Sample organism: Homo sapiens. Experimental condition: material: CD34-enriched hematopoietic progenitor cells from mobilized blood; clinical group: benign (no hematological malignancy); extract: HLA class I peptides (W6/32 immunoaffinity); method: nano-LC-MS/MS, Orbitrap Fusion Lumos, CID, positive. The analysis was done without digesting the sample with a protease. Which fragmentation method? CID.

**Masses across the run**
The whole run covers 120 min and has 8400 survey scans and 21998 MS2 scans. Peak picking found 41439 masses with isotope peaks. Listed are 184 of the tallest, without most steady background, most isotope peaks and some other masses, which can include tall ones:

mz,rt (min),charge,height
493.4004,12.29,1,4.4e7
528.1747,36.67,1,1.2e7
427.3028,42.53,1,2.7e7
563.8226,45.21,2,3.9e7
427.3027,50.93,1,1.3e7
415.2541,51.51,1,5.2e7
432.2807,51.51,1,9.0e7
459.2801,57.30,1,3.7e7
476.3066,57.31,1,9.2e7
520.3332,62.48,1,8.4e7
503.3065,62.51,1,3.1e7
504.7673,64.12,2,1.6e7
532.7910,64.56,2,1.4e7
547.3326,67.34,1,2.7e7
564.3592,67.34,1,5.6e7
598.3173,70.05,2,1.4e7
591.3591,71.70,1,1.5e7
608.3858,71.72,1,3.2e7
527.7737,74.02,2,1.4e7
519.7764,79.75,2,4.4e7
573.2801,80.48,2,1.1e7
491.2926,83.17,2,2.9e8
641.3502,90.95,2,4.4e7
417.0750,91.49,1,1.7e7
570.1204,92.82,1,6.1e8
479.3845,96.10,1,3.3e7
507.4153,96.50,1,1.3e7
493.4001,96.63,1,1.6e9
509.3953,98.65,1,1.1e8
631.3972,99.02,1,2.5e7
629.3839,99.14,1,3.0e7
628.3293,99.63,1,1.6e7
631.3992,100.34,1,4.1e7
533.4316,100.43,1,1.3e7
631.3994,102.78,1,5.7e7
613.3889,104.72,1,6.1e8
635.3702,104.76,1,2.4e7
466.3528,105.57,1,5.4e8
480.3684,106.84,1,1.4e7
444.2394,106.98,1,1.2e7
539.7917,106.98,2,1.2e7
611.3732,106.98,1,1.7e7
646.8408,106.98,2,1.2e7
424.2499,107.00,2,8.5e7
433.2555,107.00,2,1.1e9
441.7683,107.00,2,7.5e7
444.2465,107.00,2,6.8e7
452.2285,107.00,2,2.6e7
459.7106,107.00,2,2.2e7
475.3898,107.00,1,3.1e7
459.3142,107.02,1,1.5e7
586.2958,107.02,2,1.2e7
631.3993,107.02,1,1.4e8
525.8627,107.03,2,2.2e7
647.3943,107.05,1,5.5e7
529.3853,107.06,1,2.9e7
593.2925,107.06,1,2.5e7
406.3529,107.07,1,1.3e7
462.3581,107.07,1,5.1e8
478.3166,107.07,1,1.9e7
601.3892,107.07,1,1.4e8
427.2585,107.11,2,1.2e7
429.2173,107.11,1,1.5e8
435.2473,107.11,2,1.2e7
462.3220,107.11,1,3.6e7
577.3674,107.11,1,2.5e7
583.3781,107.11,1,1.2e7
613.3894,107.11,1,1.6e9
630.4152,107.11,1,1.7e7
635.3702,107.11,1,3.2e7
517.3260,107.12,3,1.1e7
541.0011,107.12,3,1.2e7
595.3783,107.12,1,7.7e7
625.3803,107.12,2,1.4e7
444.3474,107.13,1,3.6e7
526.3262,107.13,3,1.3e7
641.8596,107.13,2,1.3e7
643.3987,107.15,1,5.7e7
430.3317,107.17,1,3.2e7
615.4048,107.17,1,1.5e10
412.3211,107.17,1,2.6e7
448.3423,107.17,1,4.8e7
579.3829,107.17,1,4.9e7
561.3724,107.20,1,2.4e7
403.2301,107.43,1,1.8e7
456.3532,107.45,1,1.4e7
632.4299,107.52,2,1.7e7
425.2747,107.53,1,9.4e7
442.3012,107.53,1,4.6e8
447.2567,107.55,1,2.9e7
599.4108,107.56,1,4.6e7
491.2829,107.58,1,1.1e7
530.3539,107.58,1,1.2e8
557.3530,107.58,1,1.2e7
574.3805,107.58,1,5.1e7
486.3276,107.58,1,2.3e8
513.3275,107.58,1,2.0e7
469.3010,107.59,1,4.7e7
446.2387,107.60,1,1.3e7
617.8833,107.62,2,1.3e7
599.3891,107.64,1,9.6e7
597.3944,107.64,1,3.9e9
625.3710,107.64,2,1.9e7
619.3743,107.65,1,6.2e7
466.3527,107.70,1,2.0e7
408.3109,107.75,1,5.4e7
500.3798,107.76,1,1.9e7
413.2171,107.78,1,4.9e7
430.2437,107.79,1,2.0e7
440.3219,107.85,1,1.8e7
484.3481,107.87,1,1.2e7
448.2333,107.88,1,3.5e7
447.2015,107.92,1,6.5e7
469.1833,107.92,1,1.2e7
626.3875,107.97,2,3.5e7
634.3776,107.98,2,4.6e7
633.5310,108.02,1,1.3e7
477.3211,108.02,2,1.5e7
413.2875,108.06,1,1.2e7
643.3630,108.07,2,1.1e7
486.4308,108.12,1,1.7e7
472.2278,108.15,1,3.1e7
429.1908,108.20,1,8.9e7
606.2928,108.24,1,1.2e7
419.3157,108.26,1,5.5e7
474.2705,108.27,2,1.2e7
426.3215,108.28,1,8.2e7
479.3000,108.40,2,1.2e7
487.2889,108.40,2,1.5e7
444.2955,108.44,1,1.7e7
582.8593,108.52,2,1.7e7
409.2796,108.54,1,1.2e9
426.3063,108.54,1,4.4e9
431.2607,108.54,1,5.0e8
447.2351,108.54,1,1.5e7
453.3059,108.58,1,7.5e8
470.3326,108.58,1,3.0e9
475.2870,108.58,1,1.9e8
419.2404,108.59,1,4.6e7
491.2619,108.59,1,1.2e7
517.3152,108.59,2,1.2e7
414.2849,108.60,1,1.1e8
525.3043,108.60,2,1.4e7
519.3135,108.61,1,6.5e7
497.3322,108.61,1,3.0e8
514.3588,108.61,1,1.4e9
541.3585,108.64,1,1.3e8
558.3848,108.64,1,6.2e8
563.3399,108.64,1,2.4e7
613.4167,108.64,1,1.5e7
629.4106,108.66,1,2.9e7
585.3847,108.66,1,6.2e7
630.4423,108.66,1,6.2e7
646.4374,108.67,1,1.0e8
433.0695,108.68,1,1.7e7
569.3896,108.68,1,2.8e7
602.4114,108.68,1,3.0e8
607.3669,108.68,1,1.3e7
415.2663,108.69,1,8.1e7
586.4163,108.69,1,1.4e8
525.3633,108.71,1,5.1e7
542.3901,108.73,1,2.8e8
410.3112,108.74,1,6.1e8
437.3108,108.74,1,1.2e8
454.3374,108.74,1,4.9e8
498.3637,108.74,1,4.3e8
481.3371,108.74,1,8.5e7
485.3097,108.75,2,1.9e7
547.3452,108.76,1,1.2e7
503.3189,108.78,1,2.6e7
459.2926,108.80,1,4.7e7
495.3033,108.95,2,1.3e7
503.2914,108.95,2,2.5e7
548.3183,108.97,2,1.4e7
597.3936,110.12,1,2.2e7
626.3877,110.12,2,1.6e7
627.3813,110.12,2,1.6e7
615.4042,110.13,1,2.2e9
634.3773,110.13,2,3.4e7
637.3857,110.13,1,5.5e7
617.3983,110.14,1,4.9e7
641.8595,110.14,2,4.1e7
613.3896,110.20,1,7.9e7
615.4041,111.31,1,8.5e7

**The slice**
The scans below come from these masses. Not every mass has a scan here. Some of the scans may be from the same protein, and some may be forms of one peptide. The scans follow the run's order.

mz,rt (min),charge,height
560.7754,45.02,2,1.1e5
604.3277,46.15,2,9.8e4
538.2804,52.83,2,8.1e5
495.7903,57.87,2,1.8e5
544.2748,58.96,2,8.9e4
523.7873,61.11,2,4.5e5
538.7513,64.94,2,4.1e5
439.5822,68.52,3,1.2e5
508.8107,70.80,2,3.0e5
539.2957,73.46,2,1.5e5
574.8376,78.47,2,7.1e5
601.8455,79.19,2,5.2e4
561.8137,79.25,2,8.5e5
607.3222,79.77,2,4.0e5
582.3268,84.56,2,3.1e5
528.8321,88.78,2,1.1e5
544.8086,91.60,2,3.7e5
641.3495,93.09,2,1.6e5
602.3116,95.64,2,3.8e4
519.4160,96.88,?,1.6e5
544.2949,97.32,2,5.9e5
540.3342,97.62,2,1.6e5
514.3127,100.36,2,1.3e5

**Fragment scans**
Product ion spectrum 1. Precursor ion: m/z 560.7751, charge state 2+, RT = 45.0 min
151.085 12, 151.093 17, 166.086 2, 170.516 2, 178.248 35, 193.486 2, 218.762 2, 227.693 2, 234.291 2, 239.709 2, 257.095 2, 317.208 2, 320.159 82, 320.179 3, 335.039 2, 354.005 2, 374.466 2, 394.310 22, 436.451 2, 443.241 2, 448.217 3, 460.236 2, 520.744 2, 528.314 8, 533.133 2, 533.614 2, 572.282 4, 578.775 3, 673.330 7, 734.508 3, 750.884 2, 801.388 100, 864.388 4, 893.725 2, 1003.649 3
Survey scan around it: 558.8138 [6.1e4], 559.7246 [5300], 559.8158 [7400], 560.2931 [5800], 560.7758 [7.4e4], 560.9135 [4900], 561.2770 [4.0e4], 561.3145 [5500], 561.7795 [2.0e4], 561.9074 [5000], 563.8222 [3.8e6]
Proposed sequence: KQWETQPGF
Reliability: 0.99
Protein: Importin-11 (IPO11, Q9UI26)
Peaks accounted for: {"y1": 166.09, "y3": 320.16, "b3": 443.24, "y4": 448.22, "b4": 572.28, "b5": 673.33, "b6": 801.39, "y7": 864.39}

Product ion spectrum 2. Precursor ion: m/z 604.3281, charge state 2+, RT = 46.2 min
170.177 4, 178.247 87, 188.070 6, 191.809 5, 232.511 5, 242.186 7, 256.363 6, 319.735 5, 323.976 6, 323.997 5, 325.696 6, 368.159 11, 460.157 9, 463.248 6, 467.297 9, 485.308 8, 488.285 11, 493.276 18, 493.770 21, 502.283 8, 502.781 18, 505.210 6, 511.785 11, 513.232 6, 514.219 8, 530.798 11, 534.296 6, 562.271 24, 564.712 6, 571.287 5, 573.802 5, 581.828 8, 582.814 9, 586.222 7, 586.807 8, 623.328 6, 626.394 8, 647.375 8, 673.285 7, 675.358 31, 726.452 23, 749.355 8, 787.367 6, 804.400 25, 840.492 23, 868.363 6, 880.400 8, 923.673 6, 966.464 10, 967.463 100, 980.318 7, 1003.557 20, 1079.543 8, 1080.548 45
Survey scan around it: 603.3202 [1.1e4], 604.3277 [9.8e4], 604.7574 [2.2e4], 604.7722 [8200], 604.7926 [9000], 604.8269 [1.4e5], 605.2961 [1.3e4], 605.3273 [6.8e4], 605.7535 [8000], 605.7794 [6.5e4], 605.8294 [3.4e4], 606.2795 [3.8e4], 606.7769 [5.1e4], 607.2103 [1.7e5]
Proposed sequence: KIKDQLNYW
Reliability: 0.99
Protein: [F-actin]-monooxygenase MICAL1 (MICAL1, Q8TDZ2)
Peaks accounted for: {"b2": 242.19, "y2": 368.16, "b4-H2O": 467.30, "b4": 485.31, "b8-H2O^2": 493.28, "b8-NH3^2": 493.77, "b8^2": 502.28, "b6": 726.45, "b7": 840.49, "y7": 966.46, "b8": 1003.56, "y8": 1079.54}
Apparently also in the isolation window: KIYEISNRW, charge 2, m/z 604.83; its peaks: y4 562.27, b5 647.38, y5 675.36, y6 804.40, y7 967.46, y8 1080.55

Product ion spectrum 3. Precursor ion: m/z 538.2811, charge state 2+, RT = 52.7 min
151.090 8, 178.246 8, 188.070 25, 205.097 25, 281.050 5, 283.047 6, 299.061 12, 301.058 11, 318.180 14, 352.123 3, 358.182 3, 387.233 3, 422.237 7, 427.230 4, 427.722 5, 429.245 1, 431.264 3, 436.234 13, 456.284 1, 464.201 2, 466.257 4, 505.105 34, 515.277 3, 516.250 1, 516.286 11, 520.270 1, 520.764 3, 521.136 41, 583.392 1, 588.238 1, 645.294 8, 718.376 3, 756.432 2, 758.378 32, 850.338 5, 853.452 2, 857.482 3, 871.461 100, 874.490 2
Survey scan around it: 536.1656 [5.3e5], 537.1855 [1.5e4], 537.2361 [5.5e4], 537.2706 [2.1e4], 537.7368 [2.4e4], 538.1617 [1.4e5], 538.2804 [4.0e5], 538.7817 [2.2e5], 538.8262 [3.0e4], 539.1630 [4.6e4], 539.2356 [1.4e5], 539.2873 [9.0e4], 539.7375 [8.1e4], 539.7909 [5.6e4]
Proposed sequence: NSRTGEILW
Reliability: 0.99
Protein: ER membrane protein complex subunit 1 (EMC1, Q8N766)
Peaks accounted for: {"y1": 205.10, "y2": 318.18, "b3": 358.18, "b8-H2O^2": 427.23, "b8-NH3^2": 427.72, "y3": 431.26, "b8^2": 436.23, "b5": 516.25, "b6": 645.29, "y6": 718.38, "b7": 758.38, "b8-H2O": 853.45, "b8": 871.46}

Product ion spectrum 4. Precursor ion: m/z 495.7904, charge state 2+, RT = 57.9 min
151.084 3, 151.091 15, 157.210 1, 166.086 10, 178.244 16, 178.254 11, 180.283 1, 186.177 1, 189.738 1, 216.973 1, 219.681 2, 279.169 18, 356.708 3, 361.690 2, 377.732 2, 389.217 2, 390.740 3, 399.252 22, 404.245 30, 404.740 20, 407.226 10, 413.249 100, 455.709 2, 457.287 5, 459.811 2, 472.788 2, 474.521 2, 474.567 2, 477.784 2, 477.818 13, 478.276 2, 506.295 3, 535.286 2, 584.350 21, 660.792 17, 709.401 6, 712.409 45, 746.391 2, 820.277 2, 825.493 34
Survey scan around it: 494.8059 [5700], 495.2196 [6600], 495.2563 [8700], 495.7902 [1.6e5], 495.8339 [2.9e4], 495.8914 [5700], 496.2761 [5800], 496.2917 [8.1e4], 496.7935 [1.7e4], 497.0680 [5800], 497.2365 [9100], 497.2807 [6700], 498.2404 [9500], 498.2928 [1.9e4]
Proposed sequence: ATRGVVQLF
Reliability: 0.98
Protein: RRP15-like protein (RRP15, Q9Y3B9)
Peaks accounted for: {"y1": 166.09, "y2": 279.17, "b7^2": 356.71, "y3-H2O": 389.22, "b8-H2O^2": 404.25, "b8-NH3^2": 404.74, "y3": 407.23, "b8^2": 413.25, "y4": 506.30, "b6": 584.35, "b7": 712.41, "b8": 825.49}

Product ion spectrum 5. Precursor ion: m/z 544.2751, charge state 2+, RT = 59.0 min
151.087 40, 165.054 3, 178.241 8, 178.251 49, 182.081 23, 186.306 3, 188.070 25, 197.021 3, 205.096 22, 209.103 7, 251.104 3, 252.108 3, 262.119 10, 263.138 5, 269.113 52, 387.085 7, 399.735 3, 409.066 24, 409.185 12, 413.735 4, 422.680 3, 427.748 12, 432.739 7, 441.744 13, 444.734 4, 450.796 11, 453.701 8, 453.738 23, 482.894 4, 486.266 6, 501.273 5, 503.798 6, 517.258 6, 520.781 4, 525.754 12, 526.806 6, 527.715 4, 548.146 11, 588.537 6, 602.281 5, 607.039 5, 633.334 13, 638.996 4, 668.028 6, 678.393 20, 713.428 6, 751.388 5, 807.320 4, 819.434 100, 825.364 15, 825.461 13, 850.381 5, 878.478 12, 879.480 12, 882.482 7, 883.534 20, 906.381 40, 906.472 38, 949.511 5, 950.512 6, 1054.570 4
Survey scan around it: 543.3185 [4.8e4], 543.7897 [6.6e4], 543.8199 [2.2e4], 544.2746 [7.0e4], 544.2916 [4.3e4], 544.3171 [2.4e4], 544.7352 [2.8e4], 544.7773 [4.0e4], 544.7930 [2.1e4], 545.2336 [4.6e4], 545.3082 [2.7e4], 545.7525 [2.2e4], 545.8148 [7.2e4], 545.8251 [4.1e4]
Proposed sequence: RSLEFSVSY
Reliability: 0.95
Protein: Importin-11 (IPO11, Q9UI26)
Peaks accounted for: {"y1": 182.08, "y2-H2O": 251.10, "y2": 269.11, "b8-H2O^2": 444.73, "b8^2": 453.74, "b4": 486.27, "y5": 602.28, "b5": 633.33, "b7": 819.43, "b8": 906.47}
Apparently also in the isolation window: HAKVLEFGW, charge 2, m/z 543.79; its peaks: y1 205.10, b2 209.10, y2 262.12, y3 409.19, b6 678.39, b7 825.46, y7 878.48, b8 882.48, y8 949.51

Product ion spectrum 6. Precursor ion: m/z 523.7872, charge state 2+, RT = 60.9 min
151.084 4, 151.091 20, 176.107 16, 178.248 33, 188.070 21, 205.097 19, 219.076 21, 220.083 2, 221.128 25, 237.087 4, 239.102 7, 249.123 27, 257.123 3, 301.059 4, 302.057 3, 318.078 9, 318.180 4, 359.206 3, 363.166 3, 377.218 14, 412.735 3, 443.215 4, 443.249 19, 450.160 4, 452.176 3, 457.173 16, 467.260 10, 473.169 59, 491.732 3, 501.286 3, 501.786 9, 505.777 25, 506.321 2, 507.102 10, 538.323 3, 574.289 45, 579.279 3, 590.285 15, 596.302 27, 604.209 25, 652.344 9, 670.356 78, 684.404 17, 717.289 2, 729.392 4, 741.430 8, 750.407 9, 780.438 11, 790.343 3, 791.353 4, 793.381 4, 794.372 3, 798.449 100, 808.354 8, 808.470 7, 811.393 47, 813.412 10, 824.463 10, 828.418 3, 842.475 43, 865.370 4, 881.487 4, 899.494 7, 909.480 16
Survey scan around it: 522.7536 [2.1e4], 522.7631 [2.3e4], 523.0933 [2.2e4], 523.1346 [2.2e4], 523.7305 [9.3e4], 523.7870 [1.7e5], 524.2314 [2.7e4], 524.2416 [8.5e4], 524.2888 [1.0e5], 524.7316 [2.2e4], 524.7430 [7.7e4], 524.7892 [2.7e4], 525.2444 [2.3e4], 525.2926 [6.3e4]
Proposed sequence: FTKPPIGTW
Reliability: 0.99
Protein: Signal transducer and activator of transcription 3 (STAT3, P40763)
Peaks accounted for: {"y1": 205.10, "a2": 221.13, "b2": 249.12, "b3-H2O": 359.21, "y3": 363.17, "b3": 377.22, "b8-H2O^2": 412.74, "y6-H2O": 652.34, "y6": 670.36, "b6": 684.40, "b7": 741.43, "y7-H2O": 780.44, "y7": 798.45, "b8-H2O": 824.46, "b8": 842.48, "y8-H2O": 881.49, "y8": 899.49}
Apparently also in the isolation window: VTEIMSM[+15.9949]GY, charge 2, m/z 523.73; its peaks: y2 239.10, b4 443.25, y4 473.17, b5 574.29, y5 604.21, y6 717.29, b7 808.35

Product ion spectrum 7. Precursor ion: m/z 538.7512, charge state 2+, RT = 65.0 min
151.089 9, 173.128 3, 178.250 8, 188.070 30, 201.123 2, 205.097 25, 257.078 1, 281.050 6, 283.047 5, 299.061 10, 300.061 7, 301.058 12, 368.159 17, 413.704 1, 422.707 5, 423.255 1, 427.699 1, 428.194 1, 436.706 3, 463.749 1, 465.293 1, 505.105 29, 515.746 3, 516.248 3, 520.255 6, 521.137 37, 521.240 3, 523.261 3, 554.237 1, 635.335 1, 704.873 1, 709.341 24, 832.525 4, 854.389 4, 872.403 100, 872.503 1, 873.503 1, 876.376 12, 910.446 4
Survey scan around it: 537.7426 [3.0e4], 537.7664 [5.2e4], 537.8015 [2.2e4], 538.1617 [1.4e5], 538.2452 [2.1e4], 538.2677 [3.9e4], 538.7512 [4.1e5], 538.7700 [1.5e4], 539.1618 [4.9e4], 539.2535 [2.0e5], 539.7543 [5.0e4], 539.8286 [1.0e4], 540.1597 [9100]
Proposed sequence: SIGHQWYW
Reliability: 0.99
Protein: Cytochrome c oxidase subunit 2 (MT-CO2, P00403)
Peaks accounted for: {"a2": 173.13, "b2": 201.12, "y1": 205.10, "y2": 368.16, "b7-H2O^2": 427.70, "b7-NH3^2": 428.19, "b7^2": 436.71, "b5": 523.26, "y3": 554.24, "b6": 709.34, "b7-H2O": 854.39, "b7": 872.40, "y6": 876.38}

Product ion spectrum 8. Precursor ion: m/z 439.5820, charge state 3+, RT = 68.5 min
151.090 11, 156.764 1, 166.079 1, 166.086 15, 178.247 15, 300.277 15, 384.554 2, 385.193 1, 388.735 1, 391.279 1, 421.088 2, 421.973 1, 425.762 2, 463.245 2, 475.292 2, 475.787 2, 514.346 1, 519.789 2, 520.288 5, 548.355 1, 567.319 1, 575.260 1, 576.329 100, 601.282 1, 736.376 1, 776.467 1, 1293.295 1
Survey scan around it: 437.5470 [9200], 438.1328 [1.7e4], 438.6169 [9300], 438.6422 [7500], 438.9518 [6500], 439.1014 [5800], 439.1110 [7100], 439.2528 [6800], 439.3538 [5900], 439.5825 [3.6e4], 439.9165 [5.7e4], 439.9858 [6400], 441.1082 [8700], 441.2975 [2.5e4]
Proposed sequence: RSAPEDLRLLF
Reliability: 0.99
Protein: Serine/threonine-protein kinase 11-interacting protein (STK11IP, Q8N1F8)
Peaks accounted for: {"y1": 166.09, "b7^2": 385.19, "y6^2": 388.74, "b8^2": 463.25, "b9^2": 519.79, "y4": 548.36, "b10-H2O^2": 567.32, "b10^2": 576.33, "y6": 776.47}

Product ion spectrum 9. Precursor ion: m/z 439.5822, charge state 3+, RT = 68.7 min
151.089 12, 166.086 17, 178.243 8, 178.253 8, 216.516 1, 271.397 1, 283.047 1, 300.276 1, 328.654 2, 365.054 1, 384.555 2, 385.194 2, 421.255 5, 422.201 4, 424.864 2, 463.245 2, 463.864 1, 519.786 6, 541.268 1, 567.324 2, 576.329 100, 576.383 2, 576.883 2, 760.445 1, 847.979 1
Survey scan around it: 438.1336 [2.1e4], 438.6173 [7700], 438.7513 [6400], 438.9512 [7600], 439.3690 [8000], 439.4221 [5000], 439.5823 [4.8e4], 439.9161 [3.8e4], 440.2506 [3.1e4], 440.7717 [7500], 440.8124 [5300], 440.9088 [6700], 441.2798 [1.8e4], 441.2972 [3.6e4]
The same precursor as scan 8 and at about the same time. Recurring here: that scan's b7^2, b8^2, b9^2, b10^2 and y1.
Proposed sequence: RSAPEDLRLLF
Reliability: 0.99
Protein: Serine/threonine-protein kinase 11-interacting protein (STK11IP, Q8N1F8)
Peaks accounted for: {"y1": 166.09, "b6^2": 328.65, "b7^2": 385.19, "b8^2": 463.25, "b9^2": 519.79, "b5": 541.27, "b10-H2O^2": 567.32, "b10^2": 576.33}

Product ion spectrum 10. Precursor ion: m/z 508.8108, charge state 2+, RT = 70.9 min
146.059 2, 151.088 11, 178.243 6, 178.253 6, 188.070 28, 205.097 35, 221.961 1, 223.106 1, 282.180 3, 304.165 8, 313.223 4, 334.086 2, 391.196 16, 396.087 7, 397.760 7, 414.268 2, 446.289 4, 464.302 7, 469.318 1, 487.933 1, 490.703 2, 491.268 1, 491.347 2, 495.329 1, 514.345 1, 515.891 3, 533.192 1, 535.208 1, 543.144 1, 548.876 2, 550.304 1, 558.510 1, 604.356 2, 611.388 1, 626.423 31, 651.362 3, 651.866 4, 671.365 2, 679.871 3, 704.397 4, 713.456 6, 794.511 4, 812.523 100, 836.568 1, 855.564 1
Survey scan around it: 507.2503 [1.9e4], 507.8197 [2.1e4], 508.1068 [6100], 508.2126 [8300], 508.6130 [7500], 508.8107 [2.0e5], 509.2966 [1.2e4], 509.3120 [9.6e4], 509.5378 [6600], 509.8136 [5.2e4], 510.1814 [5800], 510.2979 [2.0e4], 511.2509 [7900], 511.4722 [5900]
Proposed sequence: KLATVISVW
Reliability: 0.99
Protein: Gem-associated protein 4 (GEMIN4, P57678)
Peaks accounted for: {"y1": 205.10, "y2": 304.17, "b3": 313.22, "y3": 391.20, "b8-H2O^2": 397.76, "b4": 414.27, "b5-H2O": 495.33, "b6": 626.42, "y6": 704.40, "b7": 713.46, "b8-H2O": 794.51, "b8": 812.52}

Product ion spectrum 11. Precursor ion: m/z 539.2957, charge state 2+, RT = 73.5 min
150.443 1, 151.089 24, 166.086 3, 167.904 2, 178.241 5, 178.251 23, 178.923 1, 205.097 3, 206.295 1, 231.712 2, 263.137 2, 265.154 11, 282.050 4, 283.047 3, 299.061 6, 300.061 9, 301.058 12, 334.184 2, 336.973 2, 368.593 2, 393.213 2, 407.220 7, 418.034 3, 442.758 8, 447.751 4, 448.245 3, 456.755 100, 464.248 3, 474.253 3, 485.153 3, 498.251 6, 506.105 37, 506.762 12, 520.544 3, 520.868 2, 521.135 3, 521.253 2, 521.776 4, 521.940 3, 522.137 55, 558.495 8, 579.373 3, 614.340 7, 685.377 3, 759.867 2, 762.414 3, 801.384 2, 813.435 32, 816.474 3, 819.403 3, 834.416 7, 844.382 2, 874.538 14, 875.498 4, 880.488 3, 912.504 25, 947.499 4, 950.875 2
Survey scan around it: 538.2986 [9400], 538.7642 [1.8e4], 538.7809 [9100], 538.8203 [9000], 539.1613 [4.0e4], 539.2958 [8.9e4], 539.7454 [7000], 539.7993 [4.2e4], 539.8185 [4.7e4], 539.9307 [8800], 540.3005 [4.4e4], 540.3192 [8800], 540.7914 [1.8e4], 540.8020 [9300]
Proposed sequence: RASWIAQVF
Reliability: 0.99
Protein: Tetratricopeptide repeat protein 7A (TTC7A, Q9ULT0)
Peaks accounted for: {"y1": 166.09, "y2": 265.15, "b6-H2O^2": 334.18, "y3": 393.21, "b7^2": 407.22, "b8-H2O^2": 447.75, "b8-NH3^2": 448.25, "b8^2": 456.76, "y4": 464.25, "b5": 614.34, "b6": 685.38, "b7": 813.44, "b8": 912.50}

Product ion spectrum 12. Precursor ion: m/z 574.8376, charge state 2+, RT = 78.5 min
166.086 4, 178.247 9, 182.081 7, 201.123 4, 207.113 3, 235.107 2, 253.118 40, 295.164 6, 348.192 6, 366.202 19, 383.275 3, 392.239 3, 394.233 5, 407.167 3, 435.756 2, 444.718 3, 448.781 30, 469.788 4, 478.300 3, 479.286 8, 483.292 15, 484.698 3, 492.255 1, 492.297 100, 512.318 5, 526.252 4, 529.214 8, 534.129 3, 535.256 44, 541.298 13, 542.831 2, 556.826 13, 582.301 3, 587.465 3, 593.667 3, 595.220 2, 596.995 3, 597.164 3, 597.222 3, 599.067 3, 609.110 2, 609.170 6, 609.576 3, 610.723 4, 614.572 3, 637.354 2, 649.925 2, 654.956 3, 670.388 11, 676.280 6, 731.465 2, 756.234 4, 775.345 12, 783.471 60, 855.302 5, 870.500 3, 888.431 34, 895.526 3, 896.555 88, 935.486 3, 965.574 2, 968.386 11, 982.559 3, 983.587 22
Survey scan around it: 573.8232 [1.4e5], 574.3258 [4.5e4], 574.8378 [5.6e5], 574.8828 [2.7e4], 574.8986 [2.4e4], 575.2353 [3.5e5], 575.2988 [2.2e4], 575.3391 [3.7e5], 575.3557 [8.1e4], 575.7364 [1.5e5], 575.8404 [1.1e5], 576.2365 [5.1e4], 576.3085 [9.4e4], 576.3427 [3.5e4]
Proposed sequence: RIIESAILSF
Reliability: 0.99
Protein: CASP8-associated protein 2 (CASP8AP2, Q9UKL3)
Peaks accounted for: {"y1": 166.09, "internal LS": 201.12, "y2-H2O": 235.11, "y2": 253.12, "y3-H2O": 348.19, "y3": 366.20, "b3": 383.28, "b7^2": 392.24, "b8^2": 448.78, "y4": 479.29, "b9-H2O^2": 483.29, "b9^2": 492.30, "b4": 512.32, "y6": 637.35, "b6": 670.39, "b7": 783.47, "b8": 896.56, "b9-H2O": 965.57, "b9": 983.59}

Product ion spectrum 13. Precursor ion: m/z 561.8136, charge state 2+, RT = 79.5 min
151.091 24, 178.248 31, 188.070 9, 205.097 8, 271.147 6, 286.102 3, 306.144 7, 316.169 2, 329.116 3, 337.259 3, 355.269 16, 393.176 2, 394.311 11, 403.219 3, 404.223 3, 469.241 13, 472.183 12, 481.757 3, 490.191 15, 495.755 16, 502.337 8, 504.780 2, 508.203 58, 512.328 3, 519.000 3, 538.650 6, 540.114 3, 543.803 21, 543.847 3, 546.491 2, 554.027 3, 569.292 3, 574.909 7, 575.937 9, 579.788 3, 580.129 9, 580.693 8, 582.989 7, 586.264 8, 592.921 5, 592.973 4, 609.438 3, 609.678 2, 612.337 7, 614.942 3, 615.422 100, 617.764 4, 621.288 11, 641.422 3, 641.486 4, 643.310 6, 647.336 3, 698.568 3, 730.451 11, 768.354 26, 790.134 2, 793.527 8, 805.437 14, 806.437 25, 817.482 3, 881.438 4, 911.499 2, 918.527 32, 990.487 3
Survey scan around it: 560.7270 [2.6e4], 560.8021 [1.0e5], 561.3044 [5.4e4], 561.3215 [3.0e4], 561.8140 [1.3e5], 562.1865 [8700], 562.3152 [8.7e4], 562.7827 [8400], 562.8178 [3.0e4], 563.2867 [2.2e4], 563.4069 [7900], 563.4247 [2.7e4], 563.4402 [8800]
Proposed sequence: KIIFIDSTW
Reliability: 0.99
Protein: tRNA-uridine aminocarboxypropyltransferase 1 (DTWD1, Q8N5C7)
Peaks accounted for: {"y1": 205.10, "y2": 306.14, "b3-H2O": 337.26, "b3": 355.27, "y3": 393.18, "y4-H2O": 490.19, "b4": 502.34, "y4": 508.20, "b5": 615.42, "y5": 621.29, "b6": 730.45, "y6": 768.35, "b7": 817.48, "y7": 881.44, "b8": 918.53}

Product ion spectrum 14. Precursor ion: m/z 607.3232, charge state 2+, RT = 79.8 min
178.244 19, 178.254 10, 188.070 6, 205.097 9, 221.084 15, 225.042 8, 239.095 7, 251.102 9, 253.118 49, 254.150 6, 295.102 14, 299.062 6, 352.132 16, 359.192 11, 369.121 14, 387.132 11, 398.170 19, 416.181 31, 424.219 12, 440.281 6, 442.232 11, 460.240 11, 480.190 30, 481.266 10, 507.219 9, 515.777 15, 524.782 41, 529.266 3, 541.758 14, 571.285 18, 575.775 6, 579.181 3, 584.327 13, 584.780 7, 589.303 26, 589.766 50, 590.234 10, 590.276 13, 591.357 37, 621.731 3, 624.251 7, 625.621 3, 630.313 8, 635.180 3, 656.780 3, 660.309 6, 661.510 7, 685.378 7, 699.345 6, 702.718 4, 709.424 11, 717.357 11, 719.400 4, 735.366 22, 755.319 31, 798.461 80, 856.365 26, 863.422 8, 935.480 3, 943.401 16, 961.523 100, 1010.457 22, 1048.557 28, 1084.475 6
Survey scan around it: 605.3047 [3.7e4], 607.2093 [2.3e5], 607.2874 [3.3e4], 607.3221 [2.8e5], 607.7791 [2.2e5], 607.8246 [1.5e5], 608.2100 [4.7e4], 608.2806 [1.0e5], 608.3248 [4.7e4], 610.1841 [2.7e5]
Proposed sequence: RLWQTLYSF
Reliability: 0.99
Protein: Tetratricopeptide repeat protein 7A (TTC7A, Q9ULT0)
Peaks accounted for: {"y2": 253.12, "y3-H2O": 398.17, "y3": 416.18, "b7^2": 481.27, "b8-H2O^2": 515.78, "b8^2": 524.78, "y4": 529.27, "b4": 584.33, "y5": 630.31, "b5": 685.38, "b6": 798.46, "b7": 961.52, "b8": 1048.56}
Apparently also in the isolation window: ASLSTFQQM[+15.9949]W, charge 2, m/z 607.78; its peaks: y1 205.10, y2 352.13, b4 359.19, b5 460.24, y3 480.19, b7 735.37, y5 755.32, y6 856.37, b8 863.42, y7 943.40, b9 1010.46

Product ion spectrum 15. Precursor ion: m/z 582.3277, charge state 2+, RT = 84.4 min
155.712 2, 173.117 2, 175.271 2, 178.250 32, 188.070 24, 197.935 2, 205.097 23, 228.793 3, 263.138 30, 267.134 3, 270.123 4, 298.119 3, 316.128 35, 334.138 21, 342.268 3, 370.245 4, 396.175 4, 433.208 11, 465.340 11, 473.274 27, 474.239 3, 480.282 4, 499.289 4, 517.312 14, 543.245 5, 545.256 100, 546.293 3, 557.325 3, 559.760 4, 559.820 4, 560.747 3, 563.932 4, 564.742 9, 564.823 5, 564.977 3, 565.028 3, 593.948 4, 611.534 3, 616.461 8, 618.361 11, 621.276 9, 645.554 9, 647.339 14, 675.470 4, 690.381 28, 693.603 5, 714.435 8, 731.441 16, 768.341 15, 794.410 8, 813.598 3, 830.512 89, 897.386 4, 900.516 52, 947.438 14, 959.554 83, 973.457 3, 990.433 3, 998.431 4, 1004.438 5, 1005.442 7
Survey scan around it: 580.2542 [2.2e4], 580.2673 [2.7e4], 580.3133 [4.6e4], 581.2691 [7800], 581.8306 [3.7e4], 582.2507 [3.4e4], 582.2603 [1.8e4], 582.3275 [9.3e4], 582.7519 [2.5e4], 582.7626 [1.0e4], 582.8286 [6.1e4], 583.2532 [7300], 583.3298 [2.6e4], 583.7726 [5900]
Proposed sequence: KQLFTLVEW
Reliability: 0.99
Protein: Retinoic acid receptor RXR-beta (RXRB, P28702) (or a close relative)
Peaks accounted for: {"y1": 205.10, "y2-H2O": 316.13, "y2": 334.14, "b3": 370.25, "y3": 433.21, "b8^2": 480.28, "b4": 517.31, "y4": 546.29, "b5": 618.36, "y5": 647.34, "b6": 731.44, "y6": 794.41, "b7": 830.51, "b8": 959.55}

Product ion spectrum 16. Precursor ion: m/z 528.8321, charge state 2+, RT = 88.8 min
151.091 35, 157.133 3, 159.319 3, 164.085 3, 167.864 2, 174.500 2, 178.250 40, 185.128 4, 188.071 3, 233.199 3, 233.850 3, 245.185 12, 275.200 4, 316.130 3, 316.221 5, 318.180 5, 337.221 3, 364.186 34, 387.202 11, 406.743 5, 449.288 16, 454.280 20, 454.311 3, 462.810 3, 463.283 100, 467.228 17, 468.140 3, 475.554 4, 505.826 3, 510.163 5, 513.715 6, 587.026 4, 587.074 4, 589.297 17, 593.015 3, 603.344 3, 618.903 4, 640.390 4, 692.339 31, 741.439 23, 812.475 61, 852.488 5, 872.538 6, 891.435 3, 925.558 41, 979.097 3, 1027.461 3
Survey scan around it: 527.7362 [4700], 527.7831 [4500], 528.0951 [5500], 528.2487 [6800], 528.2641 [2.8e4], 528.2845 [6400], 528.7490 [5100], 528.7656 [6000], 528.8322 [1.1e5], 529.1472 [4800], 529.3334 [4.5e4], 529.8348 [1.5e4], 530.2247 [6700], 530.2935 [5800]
Proposed sequence: ALLRWTALL
Reliability: 0.99
Protein: Solute carrier family 2, facilitated glucose transporter member 10 (SLC2A10, O95528)
Peaks accounted for: {"a2": 157.13, "b2": 185.13, "y2": 245.19, "y3": 316.22, "b7^2": 406.74, "b8-H2O^2": 454.28, "b4": 454.31, "b8^2": 463.28, "y5": 603.34, "b5": 640.39, "b6": 741.44, "b7": 812.48, "y7": 872.54, "b8": 925.56}
Apparently also in the isolation window: ATFFPQPTF, charge 2, m/z 528.26; its peaks: y3 364.19, b4 467.23, y5 589.30, b6 692.34

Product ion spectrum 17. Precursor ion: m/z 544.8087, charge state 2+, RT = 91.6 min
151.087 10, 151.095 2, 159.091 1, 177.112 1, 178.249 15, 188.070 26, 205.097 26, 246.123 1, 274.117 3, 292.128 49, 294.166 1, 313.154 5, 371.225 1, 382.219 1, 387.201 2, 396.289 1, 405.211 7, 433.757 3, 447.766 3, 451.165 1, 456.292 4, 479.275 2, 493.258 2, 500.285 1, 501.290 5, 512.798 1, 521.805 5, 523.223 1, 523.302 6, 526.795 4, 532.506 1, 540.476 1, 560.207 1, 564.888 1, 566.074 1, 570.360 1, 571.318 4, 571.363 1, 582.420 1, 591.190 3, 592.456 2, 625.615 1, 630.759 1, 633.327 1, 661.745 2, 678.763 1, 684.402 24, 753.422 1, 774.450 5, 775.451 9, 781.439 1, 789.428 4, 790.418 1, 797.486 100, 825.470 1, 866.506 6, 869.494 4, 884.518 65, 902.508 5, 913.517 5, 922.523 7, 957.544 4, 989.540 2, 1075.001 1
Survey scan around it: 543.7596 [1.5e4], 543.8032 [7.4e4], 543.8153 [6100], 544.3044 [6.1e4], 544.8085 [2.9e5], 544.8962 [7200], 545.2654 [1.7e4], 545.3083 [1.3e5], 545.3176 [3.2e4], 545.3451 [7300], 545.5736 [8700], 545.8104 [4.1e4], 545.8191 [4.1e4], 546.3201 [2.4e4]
Proposed sequence: VSIRDILSW
Reliability: 0.99
Protein: Midasin (MDN1, Q9NU22)
Peaks accounted for: {"imm W": 159.09, "y1": 205.10, "y2-H2O": 274.12, "y2": 292.13, "y3-H2O": 387.20, "y3": 405.21, "b8-H2O^2": 433.76, "b4": 456.29, "y4-H2O": 500.29, "b5": 571.32, "y5": 633.33, "b6": 684.40, "y6": 789.43, "b7": 797.49, "b8-H2O": 866.51, "b8": 884.52, "y7": 902.51, "y8": 989.54}

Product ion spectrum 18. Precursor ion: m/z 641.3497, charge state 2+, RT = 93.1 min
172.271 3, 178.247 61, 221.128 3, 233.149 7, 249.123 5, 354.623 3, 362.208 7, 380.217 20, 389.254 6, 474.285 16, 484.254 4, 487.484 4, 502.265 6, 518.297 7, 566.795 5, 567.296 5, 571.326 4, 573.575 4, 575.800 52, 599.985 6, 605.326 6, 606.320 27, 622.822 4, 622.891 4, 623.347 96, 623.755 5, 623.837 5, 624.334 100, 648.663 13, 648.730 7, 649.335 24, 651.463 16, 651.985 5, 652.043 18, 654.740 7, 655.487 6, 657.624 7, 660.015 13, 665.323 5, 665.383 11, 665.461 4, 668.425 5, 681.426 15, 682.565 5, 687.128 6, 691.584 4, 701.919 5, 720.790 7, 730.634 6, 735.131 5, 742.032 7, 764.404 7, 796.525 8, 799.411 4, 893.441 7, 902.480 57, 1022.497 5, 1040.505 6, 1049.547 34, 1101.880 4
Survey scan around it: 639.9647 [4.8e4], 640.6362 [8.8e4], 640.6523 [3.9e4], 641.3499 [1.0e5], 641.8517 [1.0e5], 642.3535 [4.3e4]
Proposed sequence: KIFEMGPVFTL
Reliability: 0.99
Protein: Cytochrome c oxidase subunit 2 (MT-CO2, P00403)
Peaks accounted for: {"y2": 233.15, "y3-H2O": 362.21, "y3": 380.22, "b3": 389.25, "b4": 518.30, "b10-H2O^2": 566.80, "b10-H2O^2 13C": 567.30, "b10^2": 575.80, "b5": 649.34, "y7": 764.40, "y8": 893.44, "b8": 902.48, "y9-H2O": 1022.50, "y9": 1040.51, "b9": 1049.55}

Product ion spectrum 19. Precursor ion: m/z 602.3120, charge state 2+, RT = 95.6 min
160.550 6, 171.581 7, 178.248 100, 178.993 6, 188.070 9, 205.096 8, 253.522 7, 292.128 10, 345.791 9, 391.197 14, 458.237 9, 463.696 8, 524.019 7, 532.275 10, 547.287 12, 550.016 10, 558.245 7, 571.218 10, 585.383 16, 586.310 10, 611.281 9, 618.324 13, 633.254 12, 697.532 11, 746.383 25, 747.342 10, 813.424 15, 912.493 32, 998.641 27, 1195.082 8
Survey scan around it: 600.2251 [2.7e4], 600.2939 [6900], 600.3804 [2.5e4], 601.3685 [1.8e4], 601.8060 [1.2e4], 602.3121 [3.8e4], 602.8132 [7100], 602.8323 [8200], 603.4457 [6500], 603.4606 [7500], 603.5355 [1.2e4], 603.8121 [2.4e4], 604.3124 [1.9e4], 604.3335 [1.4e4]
Proposed sequence: GTWLQAGVVSW
Reliability: 0.99
Protein: Tryptase beta-2 (TPSB2, P20231) (or a close relative)
Peaks accounted for: {"y1": 205.10, "y2": 292.13, "y3": 391.20, "b4": 458.24, "y5": 547.29, "y6": 618.32, "y7": 746.38, "b8": 813.42, "b9": 912.49}

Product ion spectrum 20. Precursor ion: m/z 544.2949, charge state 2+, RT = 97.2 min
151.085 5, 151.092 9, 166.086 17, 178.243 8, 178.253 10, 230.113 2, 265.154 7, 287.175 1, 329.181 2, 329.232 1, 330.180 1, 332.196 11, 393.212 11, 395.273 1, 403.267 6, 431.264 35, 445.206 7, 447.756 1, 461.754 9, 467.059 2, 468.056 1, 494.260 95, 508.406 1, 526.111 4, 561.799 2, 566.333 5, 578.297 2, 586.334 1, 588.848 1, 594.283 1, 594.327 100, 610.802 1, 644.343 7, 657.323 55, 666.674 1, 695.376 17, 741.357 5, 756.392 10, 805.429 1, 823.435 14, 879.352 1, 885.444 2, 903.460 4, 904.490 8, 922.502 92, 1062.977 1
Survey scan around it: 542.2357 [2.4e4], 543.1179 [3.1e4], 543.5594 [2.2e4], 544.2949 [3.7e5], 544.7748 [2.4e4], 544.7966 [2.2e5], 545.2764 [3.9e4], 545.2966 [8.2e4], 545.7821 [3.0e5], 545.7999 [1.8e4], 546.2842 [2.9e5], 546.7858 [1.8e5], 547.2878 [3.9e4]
Proposed sequence: ALFVYTQVF
Reliability: 0.99
Protein: Gem-associated protein 4 (GEMIN4, P57678)
Peaks accounted for: {"y1": 166.09, "internal TQ": 230.11, "y2": 265.15, "internal TQV": 329.18, "b3": 332.20, "y3": 393.21, "a4": 403.27, "b4": 431.26, "y4": 494.26, "a5": 566.33, "b5": 594.33, "y5": 657.32, "b6": 695.38, "y6": 756.39, "b7-H2O": 805.43, "b7": 823.44, "y7-H2O": 885.44, "y7": 903.46, "b8-H2O": 904.49, "b8": 922.50}

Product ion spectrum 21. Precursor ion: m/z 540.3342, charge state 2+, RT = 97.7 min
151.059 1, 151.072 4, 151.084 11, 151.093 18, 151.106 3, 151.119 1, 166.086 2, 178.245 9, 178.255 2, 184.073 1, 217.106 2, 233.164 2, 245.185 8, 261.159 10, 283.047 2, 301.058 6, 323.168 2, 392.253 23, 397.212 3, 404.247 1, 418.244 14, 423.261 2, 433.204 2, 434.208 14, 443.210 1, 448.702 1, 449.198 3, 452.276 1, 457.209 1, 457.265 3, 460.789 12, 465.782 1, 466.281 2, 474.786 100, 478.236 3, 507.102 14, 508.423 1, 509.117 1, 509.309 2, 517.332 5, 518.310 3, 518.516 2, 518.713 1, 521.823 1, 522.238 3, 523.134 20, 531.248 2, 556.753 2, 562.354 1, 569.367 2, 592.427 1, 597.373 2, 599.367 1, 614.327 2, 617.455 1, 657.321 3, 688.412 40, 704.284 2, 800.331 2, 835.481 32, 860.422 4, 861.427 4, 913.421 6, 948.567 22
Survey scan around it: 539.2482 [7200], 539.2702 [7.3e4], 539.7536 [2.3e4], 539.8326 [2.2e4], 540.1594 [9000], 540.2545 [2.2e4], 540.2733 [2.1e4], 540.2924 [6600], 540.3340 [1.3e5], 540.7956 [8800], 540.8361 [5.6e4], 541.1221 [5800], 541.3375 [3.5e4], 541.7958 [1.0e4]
Proposed sequence: RTFIGIFLI
Reliability: 0.99
Protein: ER membrane protein complex subunit 1 (EMC1, Q8N766)
Peaks accounted for: {"internal FI-CO": 233.16, "y2": 245.19, "internal FI": 261.16, "y3": 392.25, "b7^2": 418.24, "b8-H2O^2": 465.78, "b8-H2O^2 13C": 466.28, "b8^2": 474.79, "b4": 518.31, "y5": 562.35, "b6": 688.41, "b7": 835.48, "b8": 948.57}

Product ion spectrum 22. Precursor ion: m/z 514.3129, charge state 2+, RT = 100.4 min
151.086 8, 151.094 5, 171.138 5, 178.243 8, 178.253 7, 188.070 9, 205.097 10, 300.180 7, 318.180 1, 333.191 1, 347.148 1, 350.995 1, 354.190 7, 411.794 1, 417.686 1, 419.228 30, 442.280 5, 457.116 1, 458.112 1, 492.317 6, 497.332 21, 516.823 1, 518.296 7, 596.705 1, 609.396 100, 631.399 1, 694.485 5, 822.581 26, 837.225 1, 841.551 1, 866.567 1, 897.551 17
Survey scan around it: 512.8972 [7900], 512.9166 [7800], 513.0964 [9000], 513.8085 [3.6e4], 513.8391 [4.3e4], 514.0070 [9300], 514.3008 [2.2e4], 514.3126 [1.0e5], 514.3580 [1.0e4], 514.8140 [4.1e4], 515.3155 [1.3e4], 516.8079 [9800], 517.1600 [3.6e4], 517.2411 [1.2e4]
Proposed sequence: LTPVVVTLW
Reliability: 0.99
Protein: Cyclin-dependent kinase 4 (CDK4, P11802)
Peaks accounted for: {"y1": 205.10, "y2": 318.18, "y3": 419.23, "b5-H2O": 492.32, "y4": 518.30, "b6": 609.40}

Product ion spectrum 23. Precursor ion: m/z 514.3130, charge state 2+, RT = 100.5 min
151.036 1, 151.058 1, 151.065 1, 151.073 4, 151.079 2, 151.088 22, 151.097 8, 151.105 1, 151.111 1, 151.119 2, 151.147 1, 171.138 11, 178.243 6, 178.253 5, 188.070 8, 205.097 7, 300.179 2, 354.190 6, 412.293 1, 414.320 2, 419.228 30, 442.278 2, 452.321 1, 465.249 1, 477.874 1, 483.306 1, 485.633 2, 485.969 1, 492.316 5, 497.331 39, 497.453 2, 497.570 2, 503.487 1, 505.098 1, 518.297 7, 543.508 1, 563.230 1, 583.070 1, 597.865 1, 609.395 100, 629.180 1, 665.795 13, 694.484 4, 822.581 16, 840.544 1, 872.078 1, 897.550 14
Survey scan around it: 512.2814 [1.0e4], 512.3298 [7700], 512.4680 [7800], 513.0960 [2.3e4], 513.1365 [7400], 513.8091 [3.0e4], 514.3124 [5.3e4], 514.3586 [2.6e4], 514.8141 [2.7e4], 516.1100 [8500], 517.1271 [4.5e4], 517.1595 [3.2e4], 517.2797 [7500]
The same precursor as scan 22 and at about the same time. The peaks in common include that scan's b6, y1, y3 and y4.
Proposed sequence: LTPVVVTLW
Reliability: 0.90
Protein: Cyclin-dependent kinase 4 (CDK4, P11802)
Peaks accounted for: {"y1": 205.10, "y3": 419.23, "b5-H2O": 492.32, "y4": 518.30, "b6": 609.40}

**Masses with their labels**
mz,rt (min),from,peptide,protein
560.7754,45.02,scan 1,KQWETQPGF,IPO11
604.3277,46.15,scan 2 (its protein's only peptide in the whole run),KIKDQLNYW,MICAL1 (rests on one peptide)
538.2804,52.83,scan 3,NSRTGEILW,EMC1
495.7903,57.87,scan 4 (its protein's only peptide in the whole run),ATRGVVQLF,RRP15 (rests on one peptide)
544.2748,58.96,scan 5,RSLEFSVSY,IPO11
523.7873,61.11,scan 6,FTKPPIGTW,STAT3
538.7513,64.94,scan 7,SIGHQWYW,MT-CO2
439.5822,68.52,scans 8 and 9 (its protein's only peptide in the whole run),RSAPEDLRLLF,STK11IP (rests on one peptide)
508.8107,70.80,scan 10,KLATVISVW,GEMIN4
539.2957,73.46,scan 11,RASWIAQVF,TTC7A
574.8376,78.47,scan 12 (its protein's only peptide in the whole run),RIIESAILSF,CASP8AP2 (rests on one peptide)
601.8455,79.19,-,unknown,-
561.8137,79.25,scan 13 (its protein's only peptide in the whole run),KIIFIDSTW,DTWD1 (rests on one peptide)
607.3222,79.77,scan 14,RLWQTLYSF,TTC7A
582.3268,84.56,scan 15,KQLFTLVEW,RXRB (or a close relative)
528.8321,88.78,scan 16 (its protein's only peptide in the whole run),ALLRWTALL,SLC2A10 (rests on one peptide)
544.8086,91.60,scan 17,VSIRDILSW,MDN1
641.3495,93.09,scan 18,KIFEMGPVFTL,MT-CO2
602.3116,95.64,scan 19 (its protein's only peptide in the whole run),GTWLQAGVVSW,TPSB2 (or a close relative) (rests on one peptide)
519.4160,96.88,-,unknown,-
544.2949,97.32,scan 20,ALFVYTQVF,GEMIN4
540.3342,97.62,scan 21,RTFIGIFLI,EMC1
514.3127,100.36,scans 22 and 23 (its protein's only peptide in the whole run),LTPVVVTLW,CDK4 (rests on one peptide)

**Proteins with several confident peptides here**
- Scans 1 and 5: 2 peptides of Importin-11 (IPO11, Q9UI26). These scans cover residues 33-41 and 294-302 of its 975 residues.
- Scans 3 and 21: 2 peptides of ER membrane protein complex subunit 1 (EMC1, Q8N766). These scans cover residues 67-75 and 754-762 of its 993 residues.
- Scans 7 and 18: 2 peptides of Cytochrome c oxidase subunit 2 (MT-CO2, P00403). These scans cover residues 99-106 and 217-227 of its 227 residues.
- Scans 10 and 20: 2 peptides of Gem-associated protein 4 (GEMIN4, P57678). These scans cover residues 268-276 and 975-983 of its 1058 residues.
- Scans 11 and 14: 2 peptides of Tetratricopeptide repeat protein 7A (TTC7A, Q9ULT0). These scans cover residues 202-210 and 628-636 of its 858 residues.